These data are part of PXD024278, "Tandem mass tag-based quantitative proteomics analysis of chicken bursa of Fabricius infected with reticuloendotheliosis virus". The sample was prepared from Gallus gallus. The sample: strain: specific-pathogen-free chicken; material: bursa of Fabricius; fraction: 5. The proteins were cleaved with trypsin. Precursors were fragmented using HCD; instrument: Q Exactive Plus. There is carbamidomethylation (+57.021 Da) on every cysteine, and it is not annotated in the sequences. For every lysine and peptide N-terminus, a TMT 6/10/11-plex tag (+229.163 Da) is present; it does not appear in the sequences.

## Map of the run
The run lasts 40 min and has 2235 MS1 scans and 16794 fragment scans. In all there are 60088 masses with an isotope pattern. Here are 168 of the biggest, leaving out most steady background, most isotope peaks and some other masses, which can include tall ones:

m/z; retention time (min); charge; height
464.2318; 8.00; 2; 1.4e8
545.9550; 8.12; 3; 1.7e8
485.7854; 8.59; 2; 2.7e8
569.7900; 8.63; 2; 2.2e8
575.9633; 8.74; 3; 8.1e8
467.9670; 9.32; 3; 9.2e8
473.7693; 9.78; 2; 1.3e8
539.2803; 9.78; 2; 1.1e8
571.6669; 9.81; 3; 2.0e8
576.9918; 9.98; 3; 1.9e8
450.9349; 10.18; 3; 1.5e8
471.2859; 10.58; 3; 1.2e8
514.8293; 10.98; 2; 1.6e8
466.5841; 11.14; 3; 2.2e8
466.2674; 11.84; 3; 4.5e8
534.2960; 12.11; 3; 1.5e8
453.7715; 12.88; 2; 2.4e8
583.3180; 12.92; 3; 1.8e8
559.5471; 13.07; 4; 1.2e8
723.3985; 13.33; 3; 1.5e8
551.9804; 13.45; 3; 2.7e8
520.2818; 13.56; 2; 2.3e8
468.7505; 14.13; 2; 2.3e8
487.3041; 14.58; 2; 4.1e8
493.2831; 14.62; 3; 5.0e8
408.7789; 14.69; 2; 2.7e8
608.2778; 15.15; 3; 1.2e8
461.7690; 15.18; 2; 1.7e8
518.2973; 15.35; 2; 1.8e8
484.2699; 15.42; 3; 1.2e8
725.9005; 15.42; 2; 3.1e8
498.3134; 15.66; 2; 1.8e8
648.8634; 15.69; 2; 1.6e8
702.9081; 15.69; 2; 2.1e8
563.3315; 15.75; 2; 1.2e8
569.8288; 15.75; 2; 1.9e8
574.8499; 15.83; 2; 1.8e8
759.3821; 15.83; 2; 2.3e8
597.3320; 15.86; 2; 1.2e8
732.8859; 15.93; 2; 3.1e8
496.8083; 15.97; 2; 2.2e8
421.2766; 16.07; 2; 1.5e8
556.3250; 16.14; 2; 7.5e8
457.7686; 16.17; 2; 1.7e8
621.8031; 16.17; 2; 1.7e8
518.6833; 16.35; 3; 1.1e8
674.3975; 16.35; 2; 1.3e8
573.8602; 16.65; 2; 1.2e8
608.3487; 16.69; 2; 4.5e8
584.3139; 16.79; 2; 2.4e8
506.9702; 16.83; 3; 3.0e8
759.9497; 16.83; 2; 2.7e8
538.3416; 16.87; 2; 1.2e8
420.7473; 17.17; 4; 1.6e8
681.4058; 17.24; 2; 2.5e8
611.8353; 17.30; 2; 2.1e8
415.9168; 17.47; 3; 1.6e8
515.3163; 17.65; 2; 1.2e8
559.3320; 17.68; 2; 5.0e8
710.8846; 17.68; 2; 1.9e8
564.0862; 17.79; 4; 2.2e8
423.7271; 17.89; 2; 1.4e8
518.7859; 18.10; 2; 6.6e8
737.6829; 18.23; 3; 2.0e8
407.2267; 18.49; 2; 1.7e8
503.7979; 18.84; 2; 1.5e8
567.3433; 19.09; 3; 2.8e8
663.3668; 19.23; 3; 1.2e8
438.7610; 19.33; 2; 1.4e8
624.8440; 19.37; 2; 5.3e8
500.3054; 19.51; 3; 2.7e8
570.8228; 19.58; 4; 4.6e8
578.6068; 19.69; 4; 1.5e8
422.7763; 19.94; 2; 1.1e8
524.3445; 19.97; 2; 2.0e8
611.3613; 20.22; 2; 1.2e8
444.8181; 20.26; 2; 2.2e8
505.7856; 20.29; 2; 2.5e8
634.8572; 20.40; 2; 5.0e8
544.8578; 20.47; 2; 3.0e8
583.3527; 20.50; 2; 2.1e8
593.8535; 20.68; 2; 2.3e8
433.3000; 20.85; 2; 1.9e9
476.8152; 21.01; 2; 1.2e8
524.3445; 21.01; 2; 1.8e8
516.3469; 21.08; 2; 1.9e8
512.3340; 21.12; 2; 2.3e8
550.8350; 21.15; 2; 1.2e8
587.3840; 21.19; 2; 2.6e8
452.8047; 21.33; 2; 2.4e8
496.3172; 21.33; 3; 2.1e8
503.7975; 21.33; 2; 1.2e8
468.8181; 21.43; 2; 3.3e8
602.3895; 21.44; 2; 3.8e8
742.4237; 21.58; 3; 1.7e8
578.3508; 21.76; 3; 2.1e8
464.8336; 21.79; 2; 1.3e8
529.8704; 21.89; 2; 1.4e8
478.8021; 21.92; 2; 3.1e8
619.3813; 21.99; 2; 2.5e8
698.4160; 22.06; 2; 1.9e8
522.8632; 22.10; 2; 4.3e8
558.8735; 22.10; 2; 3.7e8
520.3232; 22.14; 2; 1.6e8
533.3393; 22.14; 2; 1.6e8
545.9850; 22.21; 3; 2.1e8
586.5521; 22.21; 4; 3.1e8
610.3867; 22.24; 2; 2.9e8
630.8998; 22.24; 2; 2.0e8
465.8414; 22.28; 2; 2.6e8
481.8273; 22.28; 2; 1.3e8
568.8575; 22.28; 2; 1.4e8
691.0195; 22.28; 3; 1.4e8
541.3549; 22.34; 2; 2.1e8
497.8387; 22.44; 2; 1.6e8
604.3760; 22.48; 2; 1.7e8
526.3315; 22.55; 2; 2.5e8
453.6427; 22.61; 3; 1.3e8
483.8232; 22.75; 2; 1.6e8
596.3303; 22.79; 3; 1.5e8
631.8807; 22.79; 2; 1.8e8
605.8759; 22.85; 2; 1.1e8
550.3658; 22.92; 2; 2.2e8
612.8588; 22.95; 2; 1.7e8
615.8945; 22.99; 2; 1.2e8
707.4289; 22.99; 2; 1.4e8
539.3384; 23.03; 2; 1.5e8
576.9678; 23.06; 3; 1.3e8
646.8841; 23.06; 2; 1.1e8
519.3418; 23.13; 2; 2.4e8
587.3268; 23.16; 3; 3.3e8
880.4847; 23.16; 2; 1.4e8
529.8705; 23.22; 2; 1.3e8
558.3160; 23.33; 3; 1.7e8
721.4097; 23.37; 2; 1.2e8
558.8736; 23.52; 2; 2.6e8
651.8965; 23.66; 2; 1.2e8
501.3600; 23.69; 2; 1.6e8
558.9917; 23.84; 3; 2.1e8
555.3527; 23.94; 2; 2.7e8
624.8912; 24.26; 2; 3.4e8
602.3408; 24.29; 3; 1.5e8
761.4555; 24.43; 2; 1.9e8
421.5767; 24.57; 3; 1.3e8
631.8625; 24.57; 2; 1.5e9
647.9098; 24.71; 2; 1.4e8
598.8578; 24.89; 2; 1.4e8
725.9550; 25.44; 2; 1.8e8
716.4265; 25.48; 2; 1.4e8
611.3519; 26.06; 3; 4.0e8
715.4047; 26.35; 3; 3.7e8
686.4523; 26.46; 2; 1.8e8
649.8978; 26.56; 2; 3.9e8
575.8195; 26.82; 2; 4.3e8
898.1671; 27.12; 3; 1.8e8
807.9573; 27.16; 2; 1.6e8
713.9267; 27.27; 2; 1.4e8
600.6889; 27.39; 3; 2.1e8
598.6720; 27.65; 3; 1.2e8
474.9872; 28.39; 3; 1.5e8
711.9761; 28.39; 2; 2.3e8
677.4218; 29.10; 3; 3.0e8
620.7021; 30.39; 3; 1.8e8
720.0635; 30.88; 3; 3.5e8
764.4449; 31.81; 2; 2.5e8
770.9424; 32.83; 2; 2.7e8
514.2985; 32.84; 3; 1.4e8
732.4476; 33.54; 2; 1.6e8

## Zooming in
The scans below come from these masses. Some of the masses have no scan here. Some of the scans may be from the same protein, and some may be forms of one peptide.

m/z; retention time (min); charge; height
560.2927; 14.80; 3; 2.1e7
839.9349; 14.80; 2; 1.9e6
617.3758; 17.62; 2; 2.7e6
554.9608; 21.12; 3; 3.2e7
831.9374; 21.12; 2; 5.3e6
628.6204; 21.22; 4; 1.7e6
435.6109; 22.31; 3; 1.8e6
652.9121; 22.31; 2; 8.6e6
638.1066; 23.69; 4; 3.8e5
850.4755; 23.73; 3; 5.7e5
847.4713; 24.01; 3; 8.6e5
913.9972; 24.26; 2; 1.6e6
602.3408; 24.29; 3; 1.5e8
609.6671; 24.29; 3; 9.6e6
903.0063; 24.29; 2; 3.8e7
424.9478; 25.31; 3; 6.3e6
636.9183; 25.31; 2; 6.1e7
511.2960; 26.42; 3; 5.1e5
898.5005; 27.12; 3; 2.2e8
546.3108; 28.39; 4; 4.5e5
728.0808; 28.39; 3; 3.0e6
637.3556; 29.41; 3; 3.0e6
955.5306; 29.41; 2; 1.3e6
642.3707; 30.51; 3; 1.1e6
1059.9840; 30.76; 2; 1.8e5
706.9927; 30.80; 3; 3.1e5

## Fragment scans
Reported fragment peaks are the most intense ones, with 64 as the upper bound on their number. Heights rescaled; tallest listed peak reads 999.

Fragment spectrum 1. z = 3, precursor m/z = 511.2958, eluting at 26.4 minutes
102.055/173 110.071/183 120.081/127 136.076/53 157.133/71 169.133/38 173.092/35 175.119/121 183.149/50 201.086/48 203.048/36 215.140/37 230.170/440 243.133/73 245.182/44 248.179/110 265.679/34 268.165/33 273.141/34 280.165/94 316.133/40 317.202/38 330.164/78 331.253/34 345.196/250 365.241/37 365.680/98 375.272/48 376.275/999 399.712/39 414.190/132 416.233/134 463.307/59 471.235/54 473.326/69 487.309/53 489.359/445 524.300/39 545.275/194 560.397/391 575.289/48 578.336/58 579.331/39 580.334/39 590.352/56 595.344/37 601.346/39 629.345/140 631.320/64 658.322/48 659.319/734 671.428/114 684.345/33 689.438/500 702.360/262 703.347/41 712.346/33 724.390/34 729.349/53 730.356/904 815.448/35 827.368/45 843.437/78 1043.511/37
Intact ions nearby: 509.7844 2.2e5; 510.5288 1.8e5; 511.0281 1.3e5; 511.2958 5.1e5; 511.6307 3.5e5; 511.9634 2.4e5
Labelled peaks: y1 376.275; b5 730.356; b4 659.319; y4 689.438; y2 489.359; whole tag 230.170; y3 560.397; a5 702.360; b1 345.196; b3 545.275; imm(E) 102.055; b2 416.233; y4-18 671.428; b6 843.437; int. IE 243.133; a4 631.320; int. AE 201.086; y2^2 245.182; a1 317.202; b8 1043.511; int. IE-28 215.140; int. AE-28 173.092; a6 815.448; b5-18 712.346
Sequence: N(+0.98)AENAIEALK
Confidence in the match: 99%
Protein: Sarcoplasmic/endoplasmic reticulum calcium ATPase 2 (ATP2A2, Q03669) (or a close relative)

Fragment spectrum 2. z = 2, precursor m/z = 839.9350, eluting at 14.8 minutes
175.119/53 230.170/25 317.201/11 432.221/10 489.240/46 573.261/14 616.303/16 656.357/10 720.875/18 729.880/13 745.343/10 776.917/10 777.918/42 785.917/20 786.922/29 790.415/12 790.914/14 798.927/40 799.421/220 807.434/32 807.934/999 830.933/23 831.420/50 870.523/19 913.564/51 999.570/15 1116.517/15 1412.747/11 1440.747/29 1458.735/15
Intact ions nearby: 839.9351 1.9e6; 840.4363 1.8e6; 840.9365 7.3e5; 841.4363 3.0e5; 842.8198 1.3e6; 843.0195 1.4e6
Labelled peaks: prec-64^2 807.934; y1 175.119; prec-17^2 831.420; b11-64 1440.747; whole tag 230.170; prec-18^2 830.933; b5 870.523; y6-64 616.303; b6 999.570; y10-64 1116.517; y4 432.221; y7-64 745.343
Sequence: IRELEETM(+15.99)AGER
Confidence in the match: 90%
Protein: a variant or close relative of Lamin-B2 (LMNB2, P14732)

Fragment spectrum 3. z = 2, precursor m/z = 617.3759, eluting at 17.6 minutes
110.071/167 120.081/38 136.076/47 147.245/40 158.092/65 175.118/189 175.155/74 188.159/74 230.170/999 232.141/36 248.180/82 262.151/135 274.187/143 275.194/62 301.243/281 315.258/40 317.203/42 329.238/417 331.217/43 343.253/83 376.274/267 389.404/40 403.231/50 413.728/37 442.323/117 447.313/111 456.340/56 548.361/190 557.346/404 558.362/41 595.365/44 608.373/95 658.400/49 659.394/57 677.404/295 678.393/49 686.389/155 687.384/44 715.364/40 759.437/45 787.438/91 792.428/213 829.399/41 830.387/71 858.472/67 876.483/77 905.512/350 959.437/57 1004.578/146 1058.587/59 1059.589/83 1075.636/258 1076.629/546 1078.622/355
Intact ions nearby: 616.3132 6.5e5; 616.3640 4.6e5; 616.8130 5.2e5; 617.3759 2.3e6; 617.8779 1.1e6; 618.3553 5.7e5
Labelled peaks: whole tag 230.170; b1 329.238; b3 557.346; y6 905.512; y4 677.404; a1 301.243; y1 376.274; y5 792.428; y3 548.361; b4 686.389; b2 442.323; y2 447.313; prec-18^2 608.373; b5 787.438; b6 858.472; y4-18 659.394; a4 658.400
Sequence: VLDETAK
Confidence in the match: 99%
Protein: Lamin-B2 (LMNB2, P14732)

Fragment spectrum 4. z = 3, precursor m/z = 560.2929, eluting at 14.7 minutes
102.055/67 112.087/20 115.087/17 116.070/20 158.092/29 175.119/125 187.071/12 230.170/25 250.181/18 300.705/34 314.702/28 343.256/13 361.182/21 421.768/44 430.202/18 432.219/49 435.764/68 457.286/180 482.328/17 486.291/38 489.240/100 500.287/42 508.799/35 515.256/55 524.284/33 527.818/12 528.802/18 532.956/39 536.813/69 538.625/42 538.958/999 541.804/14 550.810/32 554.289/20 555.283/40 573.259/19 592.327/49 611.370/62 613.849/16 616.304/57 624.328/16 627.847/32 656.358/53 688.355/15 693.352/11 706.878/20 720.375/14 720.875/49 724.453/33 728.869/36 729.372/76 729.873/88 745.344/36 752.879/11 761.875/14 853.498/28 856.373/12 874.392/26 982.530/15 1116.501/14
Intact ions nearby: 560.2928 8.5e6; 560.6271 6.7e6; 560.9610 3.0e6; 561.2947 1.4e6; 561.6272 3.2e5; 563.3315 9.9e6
Labelled peaks: prec-64^3 538.958; y1 175.119; b5^2 435.764; imm(E) 102.055; b3-17 611.370; y6-64 616.304; y5-64 515.256; y4 432.219; b6^2 500.287; y7-64 745.344; b4-17 724.453; b7^2 550.810; y1-17 158.092; b3^2 314.702; b5-17 853.498; y8-64 874.392; whole tag 230.170; y3 361.182; prec-18^3 554.289; imm(R-17) 112.087; b2^2 250.181; b2-17 482.328; b8^2 624.328; b6-17 982.530; b10^2 688.355; b7-18^2 541.804; b1 343.256; b11^2 752.879
Sequence: IRELEETM(+15.99)AGER
Confidence in the match: 99%
Protein: a variant or close relative of Lamin-B2 (LMNB2, P14732)

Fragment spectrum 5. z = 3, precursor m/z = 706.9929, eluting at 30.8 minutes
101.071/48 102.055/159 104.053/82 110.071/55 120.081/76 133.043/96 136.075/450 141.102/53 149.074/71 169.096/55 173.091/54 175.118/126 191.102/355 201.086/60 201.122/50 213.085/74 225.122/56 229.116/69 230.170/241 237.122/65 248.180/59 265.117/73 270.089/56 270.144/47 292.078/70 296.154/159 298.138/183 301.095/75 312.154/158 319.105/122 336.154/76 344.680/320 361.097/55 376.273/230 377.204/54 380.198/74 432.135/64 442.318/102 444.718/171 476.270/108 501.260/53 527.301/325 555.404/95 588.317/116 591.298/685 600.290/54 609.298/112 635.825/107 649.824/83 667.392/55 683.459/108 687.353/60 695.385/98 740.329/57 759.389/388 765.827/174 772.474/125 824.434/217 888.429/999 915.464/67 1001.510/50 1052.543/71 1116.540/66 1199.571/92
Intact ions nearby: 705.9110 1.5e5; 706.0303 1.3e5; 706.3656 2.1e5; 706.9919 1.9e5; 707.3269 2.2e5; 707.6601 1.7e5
Labelled peaks: b6 888.429; b3 591.298; imm(Y) 136.075; b5 759.389; y2 191.102; b3-64 527.301; whole tag 230.170; b6-64 824.434; int. PAE 298.138; imm(E) 102.055; int. VDP 312.154; int. CSA 319.105; b2 476.270; b5-64 695.385; imm(C(cam)) 133.043; b9-18 1199.571; imm(M) 104.053; y3-18 336.154; int. CSA-18 301.095; b8-64 1052.543; b8 1116.540; b1 377.204; y2-18 173.091; b7 1001.510
Sequence: M(+15.99)VDPAEIDTVMCSAYTA
Confidence in the match: 99%
Protein: Signal transducer and activator of transcription (STAT1, A0A8V0YP10)

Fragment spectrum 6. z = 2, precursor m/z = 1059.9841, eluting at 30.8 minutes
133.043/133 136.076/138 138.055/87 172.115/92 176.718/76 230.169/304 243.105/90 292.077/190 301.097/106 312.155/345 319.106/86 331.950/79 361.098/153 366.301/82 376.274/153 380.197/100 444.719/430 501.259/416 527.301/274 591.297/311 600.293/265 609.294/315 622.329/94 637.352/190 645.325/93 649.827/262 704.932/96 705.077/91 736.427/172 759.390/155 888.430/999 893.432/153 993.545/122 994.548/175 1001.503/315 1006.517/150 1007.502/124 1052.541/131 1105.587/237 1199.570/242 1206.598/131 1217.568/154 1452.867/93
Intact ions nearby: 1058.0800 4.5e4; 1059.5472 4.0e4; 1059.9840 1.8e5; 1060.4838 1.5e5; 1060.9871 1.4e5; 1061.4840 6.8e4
Same neutral mass as scan 5, at another charge and at about the same time. The peaks in common include that scan's b3, b5, b6 and b7.
Labelled peaks: b6 888.430; int. VDP 312.155; b7 1001.503; b3 591.297; whole tag 230.169; b3-64 527.301; b9-18 1199.570; b5 759.390; b9 1217.568; imm(Y) 136.076; imm(C(cam)) 133.043; b8-64 1052.541; int. CSA-18 301.097; int. CSA 319.106
Sequence: M(+15.99)VDPAEIDTVMCSAYTA
Confidence in the match: 90%
Protein: Signal transducer and activator of transcription (STAT1, A0A8V0YP10)

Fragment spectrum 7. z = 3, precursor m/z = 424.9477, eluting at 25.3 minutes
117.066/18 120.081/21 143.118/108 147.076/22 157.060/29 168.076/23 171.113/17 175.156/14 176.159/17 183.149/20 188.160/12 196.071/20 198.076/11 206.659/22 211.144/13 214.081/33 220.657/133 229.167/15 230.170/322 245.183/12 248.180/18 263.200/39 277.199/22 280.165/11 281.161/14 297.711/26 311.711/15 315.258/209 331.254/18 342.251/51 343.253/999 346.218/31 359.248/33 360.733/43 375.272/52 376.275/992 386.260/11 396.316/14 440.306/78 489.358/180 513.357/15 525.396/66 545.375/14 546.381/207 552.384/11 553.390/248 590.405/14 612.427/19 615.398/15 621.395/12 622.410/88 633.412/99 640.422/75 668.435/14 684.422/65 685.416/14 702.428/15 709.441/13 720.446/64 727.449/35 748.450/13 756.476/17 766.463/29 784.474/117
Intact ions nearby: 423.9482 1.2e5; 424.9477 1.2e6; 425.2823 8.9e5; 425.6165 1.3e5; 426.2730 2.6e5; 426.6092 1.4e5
Labelled peaks: b1 343.253; y1 376.275; whole tag 230.170; b3 553.390; a1 315.258; y3 546.381; y2 489.358; b6 784.474; int. GI-28 143.118; y4 633.412; b4-18 622.410; b2 440.306; b4 640.422; a3 525.396; y5 720.446; b5 727.449; y1-17 359.248; b6-18 766.463; int. PL-28 183.149; a4 612.427; int. GI 171.113; a6 756.476; y4-18 615.398; y5-18 702.428; int. PL 211.144; b5-18 709.441; y2^2 245.183
Sequence: IPLSSGIK
Confidence in the match: 99%
Protein: Sarcoplasmic/endoplasmic reticulum calcium ATPase 2 (ATP2A2, Q03669)

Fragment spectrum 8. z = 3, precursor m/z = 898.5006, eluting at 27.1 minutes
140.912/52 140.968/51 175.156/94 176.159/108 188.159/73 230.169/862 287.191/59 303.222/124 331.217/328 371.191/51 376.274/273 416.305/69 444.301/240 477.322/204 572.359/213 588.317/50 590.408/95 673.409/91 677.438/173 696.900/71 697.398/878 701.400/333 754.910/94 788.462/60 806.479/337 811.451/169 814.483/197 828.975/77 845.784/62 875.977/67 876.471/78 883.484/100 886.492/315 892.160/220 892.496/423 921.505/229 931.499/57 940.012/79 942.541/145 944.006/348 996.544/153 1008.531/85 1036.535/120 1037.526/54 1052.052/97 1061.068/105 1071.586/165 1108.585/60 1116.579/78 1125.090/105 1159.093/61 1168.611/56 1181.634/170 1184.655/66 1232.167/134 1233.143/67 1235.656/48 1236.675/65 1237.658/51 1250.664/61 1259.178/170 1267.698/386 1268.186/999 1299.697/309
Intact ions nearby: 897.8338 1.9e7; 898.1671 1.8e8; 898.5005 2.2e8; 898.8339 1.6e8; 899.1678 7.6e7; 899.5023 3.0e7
Labelled peaks: none
Sequence: unidentified

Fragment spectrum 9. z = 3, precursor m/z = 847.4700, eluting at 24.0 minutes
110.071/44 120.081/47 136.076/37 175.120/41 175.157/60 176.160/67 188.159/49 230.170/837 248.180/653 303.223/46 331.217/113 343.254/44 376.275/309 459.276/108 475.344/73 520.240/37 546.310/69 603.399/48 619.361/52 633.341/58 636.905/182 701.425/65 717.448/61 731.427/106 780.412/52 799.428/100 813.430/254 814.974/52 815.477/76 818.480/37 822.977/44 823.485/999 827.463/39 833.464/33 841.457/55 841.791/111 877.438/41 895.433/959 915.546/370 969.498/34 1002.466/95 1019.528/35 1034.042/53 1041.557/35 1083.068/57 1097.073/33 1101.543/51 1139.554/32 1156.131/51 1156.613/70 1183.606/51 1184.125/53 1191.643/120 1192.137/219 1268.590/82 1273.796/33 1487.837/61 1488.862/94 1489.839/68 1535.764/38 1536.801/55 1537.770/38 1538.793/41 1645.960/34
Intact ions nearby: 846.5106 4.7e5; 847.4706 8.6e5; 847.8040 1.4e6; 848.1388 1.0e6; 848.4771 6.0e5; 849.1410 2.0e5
Labelled peaks: y10^2 823.485; b6 895.433; whole tag 230.170; y6 915.546; y1 376.275; b10^2 813.430; y7^2 636.905; b1 331.217; prec-17^3 841.791; b2 459.276; int. PFEK 731.427; b9 1268.590; y10-17^2 isotope 815.477; y2 475.344; b3 546.310; y8^2 701.425; y4 717.448; b4 633.341; b15^2 1083.068; prec-18^3 841.457; y10-17^2 814.974; b5 780.412; y3 603.399; imm(F) 120.081; a1 303.223; y5 818.480; y14^2 1041.557; y10 1645.960; b13^2 969.498; y15-17^2 1097.073; b8 1139.554
Sequence: TQSSFDPFEKPTNQVK
Confidence in the match: 99%
Protein: Cyclin-dependent kinase 14 (CDK14, A0A8V0XQ97)

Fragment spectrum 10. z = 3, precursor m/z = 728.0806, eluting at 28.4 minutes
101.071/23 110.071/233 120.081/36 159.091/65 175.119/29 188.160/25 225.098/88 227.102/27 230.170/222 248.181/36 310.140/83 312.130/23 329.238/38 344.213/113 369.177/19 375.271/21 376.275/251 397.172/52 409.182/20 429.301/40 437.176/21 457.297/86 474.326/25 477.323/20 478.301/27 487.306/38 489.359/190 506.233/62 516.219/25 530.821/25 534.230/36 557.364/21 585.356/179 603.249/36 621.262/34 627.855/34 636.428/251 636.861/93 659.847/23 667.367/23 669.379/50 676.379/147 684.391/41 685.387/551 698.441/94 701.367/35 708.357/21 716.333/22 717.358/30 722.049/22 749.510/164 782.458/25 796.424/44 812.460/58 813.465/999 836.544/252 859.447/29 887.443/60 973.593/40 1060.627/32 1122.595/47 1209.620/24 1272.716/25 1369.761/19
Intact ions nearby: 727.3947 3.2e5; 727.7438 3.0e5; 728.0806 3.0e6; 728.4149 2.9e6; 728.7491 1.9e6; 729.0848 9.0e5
Labelled peaks: b5 813.465; y10^2 685.387; y5 836.544; y1 376.275; y3 636.428; imm(H) 110.071; whole tag 230.170; y2 489.359; b3 585.356; y4 749.510; y10-18^2 676.379; b1 344.213; b4 698.441; y9^2 636.861; int. SH 225.098; b2 457.297; int. DPP 310.140; int. PPDS 397.172; b8 1122.595; y6 973.593; a2 429.301; y6^2 487.306; int. PPDSH 534.230; imm(F) 120.081; int. PPDSHS 621.262; y9-18^2 627.855; y7 1060.627; b11^2 717.358; y6-18^2 478.301; y9 1272.716; y7^2 530.821; b9 1209.620; int. SHS 312.130; imm(Q) 101.071; int. PDSH 437.176; b11-18^2 708.357; a3 557.364; y10 1369.761
Sequence: NLQLDPPDSHSLFLK
Confidence in the match: 99%
Protein: Crystallin zeta like 1 (CRYZL1, A0A8V0YEC1)

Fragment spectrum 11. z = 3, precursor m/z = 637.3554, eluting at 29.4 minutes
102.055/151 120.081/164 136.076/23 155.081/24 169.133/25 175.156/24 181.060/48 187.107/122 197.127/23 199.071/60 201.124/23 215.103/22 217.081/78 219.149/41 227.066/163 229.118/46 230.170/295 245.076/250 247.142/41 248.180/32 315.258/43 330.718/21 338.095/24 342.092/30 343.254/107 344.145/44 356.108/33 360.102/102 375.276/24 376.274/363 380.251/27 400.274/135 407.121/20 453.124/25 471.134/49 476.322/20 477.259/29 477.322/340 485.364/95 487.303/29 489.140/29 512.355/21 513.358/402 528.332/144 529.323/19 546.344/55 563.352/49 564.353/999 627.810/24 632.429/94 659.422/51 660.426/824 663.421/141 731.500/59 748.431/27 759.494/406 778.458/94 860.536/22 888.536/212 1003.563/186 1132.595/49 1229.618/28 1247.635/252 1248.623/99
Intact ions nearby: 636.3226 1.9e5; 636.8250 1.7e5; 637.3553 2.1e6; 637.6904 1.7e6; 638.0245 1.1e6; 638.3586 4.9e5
Labelled peaks: y3 564.353; b4 660.426; b5 759.494; b3 513.358; y1 376.274; y2 477.322; whole tag 230.170; b9 1247.635; int. ED 245.076; b6 888.536; b7 1003.563; imm(F) 120.081; int. ED-18 227.066; imm(E) 102.055; y4 663.421; b2 400.274; int. VS 187.107; b1 343.254; int. DED 360.102; a3 485.364; a4 632.429; int. ED-28 217.081; a5 731.500; y3-18 546.344; b8 1132.595; int. VE 229.118; int. VED 344.145; a1 315.258; int. FV 247.142; int. FV-28 219.149; int. DED-18 342.092; b9-18 1229.618; int. VE-28 201.124; a6 860.536; int. DV 215.103
Sequence: IGIFVEDEDVSTK
Confidence in the match: 99%
Protein: Sarcoplasmic/endoplasmic reticulum calcium ATPase 2 (ATP2A2, Q03669)

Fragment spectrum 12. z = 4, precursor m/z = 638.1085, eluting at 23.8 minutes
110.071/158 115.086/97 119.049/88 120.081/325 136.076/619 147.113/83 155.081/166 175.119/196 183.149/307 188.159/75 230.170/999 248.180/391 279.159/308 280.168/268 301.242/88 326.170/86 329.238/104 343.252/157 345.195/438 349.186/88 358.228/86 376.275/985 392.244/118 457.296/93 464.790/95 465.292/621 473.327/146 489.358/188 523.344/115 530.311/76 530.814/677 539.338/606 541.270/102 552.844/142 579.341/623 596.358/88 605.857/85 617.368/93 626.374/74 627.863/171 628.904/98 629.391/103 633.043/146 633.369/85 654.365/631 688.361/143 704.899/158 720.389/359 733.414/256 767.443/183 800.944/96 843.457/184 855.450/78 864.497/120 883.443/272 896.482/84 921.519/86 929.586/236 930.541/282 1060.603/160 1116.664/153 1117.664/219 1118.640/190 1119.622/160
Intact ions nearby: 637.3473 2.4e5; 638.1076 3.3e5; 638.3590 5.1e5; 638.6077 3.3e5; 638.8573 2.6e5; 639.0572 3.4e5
Labelled peaks: whole tag 230.170; y1 376.275; b5^2 530.814; y3 654.365; b6^2 579.341; b4^2 465.292; imm(Y) 136.076; y2 539.338; b10^2 733.414; b4 929.586; b12^2 843.457; y4 767.443; b7^2 627.863; int. PG 155.081; b5 1060.603; b9^2 704.899; y11-17^2 688.361; y5 864.497; b1 329.238; int. PPPG 349.186; a1 301.242; int. PID 326.170; y6 921.519
Sequence: VKQDMPPPGGYGPIDYK
Confidence in the match: 99%
Protein: NADH dehydrogenase [ubiquinone] 1 alpha subcomplex subunit 13 (NDUFA13, A0A8V1AGR3)

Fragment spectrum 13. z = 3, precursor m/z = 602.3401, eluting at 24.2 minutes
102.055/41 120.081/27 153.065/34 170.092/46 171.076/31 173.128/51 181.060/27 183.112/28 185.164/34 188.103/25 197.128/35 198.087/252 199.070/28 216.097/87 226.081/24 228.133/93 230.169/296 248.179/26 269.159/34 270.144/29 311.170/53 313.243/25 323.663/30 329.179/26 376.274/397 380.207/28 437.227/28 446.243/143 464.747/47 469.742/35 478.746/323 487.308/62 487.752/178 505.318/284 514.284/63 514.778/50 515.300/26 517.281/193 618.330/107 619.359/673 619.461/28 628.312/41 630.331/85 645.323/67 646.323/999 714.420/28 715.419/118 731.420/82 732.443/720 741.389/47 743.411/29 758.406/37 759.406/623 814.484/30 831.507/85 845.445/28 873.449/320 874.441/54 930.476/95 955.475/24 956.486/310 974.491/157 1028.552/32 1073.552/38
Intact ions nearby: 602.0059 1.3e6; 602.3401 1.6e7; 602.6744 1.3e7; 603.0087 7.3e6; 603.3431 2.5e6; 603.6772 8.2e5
Labelled peaks: b4 646.323; y4 732.443; y3 619.359; b5 759.406; y1 376.274; b6 873.449; b7-18 956.486; whole tag 230.169; y2 505.318; int. NT-18 198.087; b3 517.281; b7 974.491; b2 446.243; y4-17 715.419; a4 618.330; int. LN 228.133; int. NT 216.097; y5 831.507; y2-18 487.308; int. LNT-18 311.170; b5-18 741.389; imm(E) 102.055; b4-18 628.312; y5-17 814.484; int. LNT 329.179; int. NT-28 188.103
Sequence: SEAELNTVLNEK
Confidence in the match: 99%
Protein: Lamin-B2 (LMNB2, P14732)

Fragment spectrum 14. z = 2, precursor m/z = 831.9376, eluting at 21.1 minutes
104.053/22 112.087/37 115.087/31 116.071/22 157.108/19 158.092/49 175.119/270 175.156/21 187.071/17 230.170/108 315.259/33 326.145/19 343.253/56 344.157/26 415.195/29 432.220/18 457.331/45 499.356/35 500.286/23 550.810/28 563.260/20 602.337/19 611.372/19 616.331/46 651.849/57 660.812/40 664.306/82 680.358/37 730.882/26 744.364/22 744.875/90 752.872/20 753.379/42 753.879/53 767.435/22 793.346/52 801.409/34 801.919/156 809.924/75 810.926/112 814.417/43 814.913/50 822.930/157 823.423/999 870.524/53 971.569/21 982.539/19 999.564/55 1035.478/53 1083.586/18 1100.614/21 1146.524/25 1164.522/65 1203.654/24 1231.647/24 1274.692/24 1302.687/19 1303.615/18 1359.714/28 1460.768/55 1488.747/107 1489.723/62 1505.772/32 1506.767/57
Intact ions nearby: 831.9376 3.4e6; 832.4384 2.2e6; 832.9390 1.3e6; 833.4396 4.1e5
Compared with scan 2, this peptide measures about 15.99 Da lighter. The peaks in common include that scan's b5, b6, y1 and y4.
Labelled peaks: prec-17^2 823.423; y1 175.119; prec-18^2 822.930; whole tag 230.170; b11 1488.747; b11^2 744.875; y6 664.306; y10 1164.522; b9^2 651.849; b1 343.253; a11 1460.768; b6 999.564; b5 870.524; y9 1035.478; y7 793.346; y1-17 158.092; b8^2 616.331; y11^2 660.812; b10^2 680.358; imm(R-17) 112.087; b2 499.356; a1 315.259; y4-17 415.195; b7^2 550.810; b10 1359.714; y3-17 344.157; a9 1274.692; b8 1231.647; a8 1203.654; b6^2 500.286; imm(M) 104.053; a6 971.569; b7 1100.614; y5 563.260; b6-17 982.539; y1-18 157.108; b3-17 611.372; b9 1302.687; b7-17 1083.586; y4 432.220; int. GE 187.071
Sequence: IRELEETMAGER
Confidence in the match: 99%
Protein: a variant or close relative of Lamin-B2 (LMNB2, P14732)

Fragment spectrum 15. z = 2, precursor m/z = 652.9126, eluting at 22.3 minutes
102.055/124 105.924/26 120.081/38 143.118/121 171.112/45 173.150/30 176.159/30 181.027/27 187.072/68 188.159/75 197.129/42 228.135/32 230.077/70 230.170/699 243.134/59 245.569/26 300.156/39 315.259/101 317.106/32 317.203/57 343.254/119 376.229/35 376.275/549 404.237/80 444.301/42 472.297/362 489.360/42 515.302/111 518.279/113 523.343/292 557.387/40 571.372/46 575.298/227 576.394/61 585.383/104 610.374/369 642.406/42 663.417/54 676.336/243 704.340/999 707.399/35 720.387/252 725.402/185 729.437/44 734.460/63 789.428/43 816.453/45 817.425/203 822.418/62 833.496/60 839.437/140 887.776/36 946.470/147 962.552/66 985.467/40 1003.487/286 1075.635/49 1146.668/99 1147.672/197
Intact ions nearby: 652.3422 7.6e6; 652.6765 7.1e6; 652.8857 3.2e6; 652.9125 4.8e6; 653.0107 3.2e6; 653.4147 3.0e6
Labelled peaks: whole tag 230.170; y1 376.275; b2 472.297; imm(E) 102.055; b1 343.254; a1 315.259; y5 734.460; y3 576.394; y4 663.417; b3 571.372; b6 816.453; b5 729.437; b4 642.406; y2 489.360; a2 444.301; int. EVA 300.156
Sequence: IEVASSIK
Confidence in the match: 99%
Protein: Sarcoplasmic/endoplasmic reticulum calcium ATPase 2 (ATP2A2, Q03669)
Looks chimeric with: SSNGEIEGLNDSFK (3+, m/z 652.34): b2 404.237; b3 518.279; y2 523.343; b4 575.298; y3 610.374; b5 704.340; y4 725.402; b6 817.425; b7 946.470; b8 1003.487

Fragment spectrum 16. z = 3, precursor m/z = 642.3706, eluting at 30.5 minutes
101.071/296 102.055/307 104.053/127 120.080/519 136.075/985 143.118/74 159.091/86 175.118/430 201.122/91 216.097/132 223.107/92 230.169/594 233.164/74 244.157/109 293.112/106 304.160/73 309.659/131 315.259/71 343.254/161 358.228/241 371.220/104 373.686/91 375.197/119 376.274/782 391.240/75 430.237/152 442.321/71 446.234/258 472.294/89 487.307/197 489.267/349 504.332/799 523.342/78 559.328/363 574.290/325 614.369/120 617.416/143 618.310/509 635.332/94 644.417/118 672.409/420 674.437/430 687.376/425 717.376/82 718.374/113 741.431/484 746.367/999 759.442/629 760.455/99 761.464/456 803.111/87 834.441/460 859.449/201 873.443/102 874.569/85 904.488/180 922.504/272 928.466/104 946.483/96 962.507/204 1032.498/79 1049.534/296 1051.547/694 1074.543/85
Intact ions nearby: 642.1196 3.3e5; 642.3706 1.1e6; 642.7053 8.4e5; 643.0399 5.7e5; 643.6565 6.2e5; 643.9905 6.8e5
Labelled peaks: imm(Y) 136.075; y2 504.332; y1 376.274; b7 1051.547; b5 759.442; whole tag 230.169; b5-18 741.431; y5 761.464; y4 674.437; b4 672.409; b3 559.328; imm(E) 102.055; imm(Q) 101.071; b6 922.504; y2-17 487.307; b6-18 904.488; b1 343.254; y3 617.416; a4 644.417; y2-17^2 244.157; int. YQ(+0.98) 293.112; int. SL 201.122; b2 472.294; a1 315.259
Sequence: IESLSYQ(+0.98)LSGLQK
Confidence in the match: 99%
Protein: a variant or close relative of Lamin-B2 (LMNB2, P14732)

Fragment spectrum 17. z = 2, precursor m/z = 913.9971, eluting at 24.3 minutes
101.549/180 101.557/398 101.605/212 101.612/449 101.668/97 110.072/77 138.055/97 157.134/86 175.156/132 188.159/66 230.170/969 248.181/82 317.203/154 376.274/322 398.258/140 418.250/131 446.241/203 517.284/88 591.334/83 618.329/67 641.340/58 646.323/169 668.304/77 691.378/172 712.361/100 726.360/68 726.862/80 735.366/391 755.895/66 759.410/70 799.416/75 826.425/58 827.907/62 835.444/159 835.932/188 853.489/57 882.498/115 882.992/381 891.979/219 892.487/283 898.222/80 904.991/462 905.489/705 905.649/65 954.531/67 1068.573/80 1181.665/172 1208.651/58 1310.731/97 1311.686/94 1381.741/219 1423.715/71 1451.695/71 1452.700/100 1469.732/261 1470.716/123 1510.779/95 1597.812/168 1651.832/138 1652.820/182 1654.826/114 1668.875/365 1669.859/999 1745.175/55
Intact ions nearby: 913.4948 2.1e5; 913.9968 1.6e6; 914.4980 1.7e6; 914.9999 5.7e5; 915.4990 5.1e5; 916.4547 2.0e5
Compared with scan 13, this peptide measures about 21.98 Da heavier. Shared peaks include scan 13's b2, b3, b4, b5 and y1. Moved by the same mass: that scan's y3 to 641.340, y5 to 853.489.
Labelled peaks: whole tag 230.170; prec-17^2 905.489; prec-18^2 904.991; y1 376.274; y10 1381.741; b2 446.241; y10^2 691.378; y8 1181.665; b4 646.323; b1 317.203; a2 418.250; b11 isotope 1452.700; y9 1310.731; y11 1510.779; b3 517.284; y8^2 591.334; y7 1068.573; b11 1451.695; a11 1423.715; b5 759.410; a4 618.329; y6 954.531; y11^2 755.895; y3 641.340; y5 853.489
Sequence: SEAELNTVLNEK and a sodium ion in place of a proton (+21.982 Da), position not fixed by the fragments
Confidence in the match: 90%
Protein: Lamin-B2 (LMNB2, P14732)

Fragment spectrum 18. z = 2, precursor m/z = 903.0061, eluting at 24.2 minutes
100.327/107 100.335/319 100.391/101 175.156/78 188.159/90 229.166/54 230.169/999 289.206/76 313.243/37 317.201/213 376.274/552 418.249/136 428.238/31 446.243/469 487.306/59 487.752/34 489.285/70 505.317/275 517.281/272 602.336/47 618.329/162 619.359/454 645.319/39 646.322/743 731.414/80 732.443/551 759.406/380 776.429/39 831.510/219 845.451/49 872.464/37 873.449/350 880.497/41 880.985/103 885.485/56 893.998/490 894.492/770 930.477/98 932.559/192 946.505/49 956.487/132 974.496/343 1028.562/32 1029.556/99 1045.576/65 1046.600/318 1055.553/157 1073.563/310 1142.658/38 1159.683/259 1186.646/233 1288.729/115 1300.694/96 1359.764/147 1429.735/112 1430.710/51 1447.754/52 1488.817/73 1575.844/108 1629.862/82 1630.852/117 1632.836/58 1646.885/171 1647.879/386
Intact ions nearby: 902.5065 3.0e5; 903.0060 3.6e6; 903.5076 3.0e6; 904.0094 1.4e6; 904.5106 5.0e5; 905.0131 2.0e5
Same neutral mass as scan 13, at another charge and at about the same time. Recurring here: scan 13's b5, b6, b7, y1, y2, y3, y4 and y5.
Labelled peaks: whole tag 230.169; prec-17^2 894.492; b4 646.322; y1 376.274; y4 732.443; prec-18^2 893.998; b2 446.243; y3 619.359; b5 759.406; b6 873.449; b7 974.496; y7 1046.600; b8 1073.563; y2 505.317; b3 517.281; y8 1159.683; b9 1186.646; y5 831.510; b1 317.201; y6 932.559; a4 618.329; b8-18 1055.553; y10 1359.764; a2 418.249; b7-18 956.487; y9 1288.729; b11 1429.735; b10 1300.694; a5 731.414; a1 289.206; y11 1488.817; a3 489.285; a8 1045.576; y2-18 487.306; a7 946.505; a6 845.451; y3-17 602.336; y8-17 1142.658
Sequence: SEAELNTVLNEK
Confidence in the match: 99%
Protein: Lamin-B2 (LMNB2, P14732)

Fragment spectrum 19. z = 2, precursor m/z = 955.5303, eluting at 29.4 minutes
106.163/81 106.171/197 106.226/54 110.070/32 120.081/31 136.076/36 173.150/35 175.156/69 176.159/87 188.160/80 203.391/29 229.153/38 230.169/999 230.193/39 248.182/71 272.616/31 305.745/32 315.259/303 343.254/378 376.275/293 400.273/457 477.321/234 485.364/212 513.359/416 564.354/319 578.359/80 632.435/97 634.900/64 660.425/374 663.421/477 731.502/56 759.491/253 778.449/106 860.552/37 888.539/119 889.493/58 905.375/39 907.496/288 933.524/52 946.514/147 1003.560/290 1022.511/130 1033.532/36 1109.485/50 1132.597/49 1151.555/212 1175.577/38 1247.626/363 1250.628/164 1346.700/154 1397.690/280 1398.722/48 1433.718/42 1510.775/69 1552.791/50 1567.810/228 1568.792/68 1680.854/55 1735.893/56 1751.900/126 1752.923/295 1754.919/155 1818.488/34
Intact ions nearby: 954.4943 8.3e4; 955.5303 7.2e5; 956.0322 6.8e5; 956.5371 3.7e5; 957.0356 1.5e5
Same neutral mass as scan 11, at another charge and at about the same time. The peaks in common include that scan's b6, b7, b8, b9, y1, y2, y3 and y4.
Labelled peaks: whole tag 230.169; y4 663.421; b2 400.273; b3 513.359; b1 343.254; b4 660.425; b9 1247.626; y3 564.354; a1 315.259; y1 376.275; b7 1003.560; y6 907.496; y10 1397.690; b5 759.491; y2 477.321; y12 1567.810; y8 1151.555; a3 485.364; y9 1250.628; b10 1346.700; prec-18^2 946.514; y7 1022.511; b6 888.539; y5 778.449; y11 1510.775; y6-18 889.493; a5 731.502; b8 1132.597; b11 1433.718; imm(F) 120.081
Sequence: IGIFVEDEDVSTK
Confidence in the match: 99%
Protein: Sarcoplasmic/endoplasmic reticulum calcium ATPase 2 (ATP2A2, Q03669)

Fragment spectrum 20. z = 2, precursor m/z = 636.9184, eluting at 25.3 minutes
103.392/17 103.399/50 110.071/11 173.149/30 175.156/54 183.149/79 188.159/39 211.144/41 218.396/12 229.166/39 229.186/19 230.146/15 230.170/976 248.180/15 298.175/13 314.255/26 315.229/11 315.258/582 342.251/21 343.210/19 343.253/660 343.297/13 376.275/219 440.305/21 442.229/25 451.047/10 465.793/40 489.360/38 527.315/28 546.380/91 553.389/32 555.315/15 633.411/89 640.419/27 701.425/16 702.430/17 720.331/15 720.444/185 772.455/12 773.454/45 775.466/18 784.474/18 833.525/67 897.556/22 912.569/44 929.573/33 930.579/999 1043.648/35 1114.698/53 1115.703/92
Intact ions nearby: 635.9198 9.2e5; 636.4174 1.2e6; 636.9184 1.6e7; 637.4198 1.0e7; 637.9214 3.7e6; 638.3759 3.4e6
Same neutral mass as scan 7, in a different charge state and at about the same time. Shared peaks include that scan's b3, b4, b6, y1, y2, y3, y4 and y5.
Labelled peaks: y7 930.579; whole tag 230.170; b1 343.253; a1 315.258; y1 376.275; y5 720.444; y3 546.380; y4 633.411; int. PL-28 183.149; y6 833.525; y7-18 912.569; int. PL 211.144; y7^2 465.793; y2 489.360; b3 553.389; b4 640.419; int. PLSSG 442.229; b7 897.556; b2 440.305; b6 784.474; y5-18 702.430; int. PLSSGI 555.315; int. PLS 298.175
Sequence: IPLSSGIK
Confidence in the match: 99%
Protein: Sarcoplasmic/endoplasmic reticulum calcium ATPase 2 (ATP2A2, Q03669)

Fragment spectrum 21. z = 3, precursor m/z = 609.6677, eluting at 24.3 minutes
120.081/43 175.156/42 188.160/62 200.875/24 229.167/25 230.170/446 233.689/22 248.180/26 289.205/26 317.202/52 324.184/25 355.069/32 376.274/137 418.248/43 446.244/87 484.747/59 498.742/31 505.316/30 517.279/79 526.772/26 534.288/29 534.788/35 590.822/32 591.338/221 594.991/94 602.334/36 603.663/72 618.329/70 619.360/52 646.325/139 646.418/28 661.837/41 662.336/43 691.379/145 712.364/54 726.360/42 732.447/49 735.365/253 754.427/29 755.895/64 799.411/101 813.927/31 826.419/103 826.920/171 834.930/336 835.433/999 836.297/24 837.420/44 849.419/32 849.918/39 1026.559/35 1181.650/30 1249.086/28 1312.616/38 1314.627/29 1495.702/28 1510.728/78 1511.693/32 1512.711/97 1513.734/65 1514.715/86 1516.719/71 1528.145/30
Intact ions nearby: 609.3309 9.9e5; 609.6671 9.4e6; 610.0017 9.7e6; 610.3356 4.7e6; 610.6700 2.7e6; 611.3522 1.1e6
The same neutral mass and time as scan 17, whose b2, b3, b4, y8, y8^2, y10^2 and y11^2 recur. So it is probably the same peptide, though this scan can't settle it alone.
Labelled peaks: none
Sequence: not identified

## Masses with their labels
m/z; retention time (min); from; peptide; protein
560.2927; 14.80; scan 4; IRELEETM(+15.99)AGER; a variant or close relative of LMNB2
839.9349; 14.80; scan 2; IRELEETM(+15.99)AGER; a variant or close relative of LMNB2
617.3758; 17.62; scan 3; VLDETAK; LMNB2
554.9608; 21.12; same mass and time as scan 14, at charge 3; IRELEETMAGER; a variant or close relative of LMNB2
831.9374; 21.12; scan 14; IRELEETMAGER; a variant or close relative of LMNB2
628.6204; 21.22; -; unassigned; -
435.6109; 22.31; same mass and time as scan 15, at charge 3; IEVASSIK; ATP2A2
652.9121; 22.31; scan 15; IEVASSIK; ATP2A2
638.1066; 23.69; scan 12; VKQDMPPPGGYGPIDYK; NDUFA13
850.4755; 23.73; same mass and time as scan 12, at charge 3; VKQDMPPPGGYGPIDYK; NDUFA13
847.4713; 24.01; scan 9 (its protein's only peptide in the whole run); TQSSFDPFEKPTNQVK; CDK14 (rests on one peptide)
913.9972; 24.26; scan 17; SEAELNTVLNEK with a sodium ion in place of a proton (+21.982 Da); the site is not settled; LMNB2
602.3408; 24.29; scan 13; SEAELNTVLNEK; LMNB2
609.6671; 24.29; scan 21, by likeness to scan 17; SEAELNTVLNEK with a sodium ion in place of a proton (+21.982 Da); the site is not settled; LMNB2
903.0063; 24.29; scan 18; SEAELNTVLNEK; LMNB2
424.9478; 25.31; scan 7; IPLSSGIK; ATP2A2
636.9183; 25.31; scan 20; IPLSSGIK; ATP2A2
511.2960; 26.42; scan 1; N(+0.98)AENAIEALK; ATP2A2 (or a close relative)
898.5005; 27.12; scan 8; unassigned; -
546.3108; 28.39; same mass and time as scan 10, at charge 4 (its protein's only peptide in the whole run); NLQLDPPDSHSLFLK; CRYZL1 (rests on one peptide)
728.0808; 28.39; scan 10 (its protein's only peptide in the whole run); NLQLDPPDSHSLFLK; CRYZL1 (rests on one peptide)
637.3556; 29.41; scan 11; IGIFVEDEDVSTK; ATP2A2
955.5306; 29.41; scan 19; IGIFVEDEDVSTK; ATP2A2
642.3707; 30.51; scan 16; IESLSYQ(+0.98)LSGLQK; a variant or close relative of LMNB2
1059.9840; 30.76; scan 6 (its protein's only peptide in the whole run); M(+15.99)VDPAEIDTVMCSAYTA; STAT1 (rests on one peptide)
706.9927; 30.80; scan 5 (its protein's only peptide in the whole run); M(+15.99)VDPAEIDTVMCSAYTA; STAT1 (rests on one peptide)

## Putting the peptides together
- Scans 1, 7, 11, 15, 19 and 20: 4 peptides of Sarcoplasmic/endoplasmic reticulum calcium ATPase 2 (ATP2A2, Q03669). These scans cover residues 111-120, 534-541, 604-611 and 638-650 of its 1041 residues. 1 of the peptides could also come from a close relative.
- Scans 2, 3, 4, 13, 14, 16, 17 and 18: 4 peptides of Lamin-B2 (LMNB2, P14732) or of its close relatives.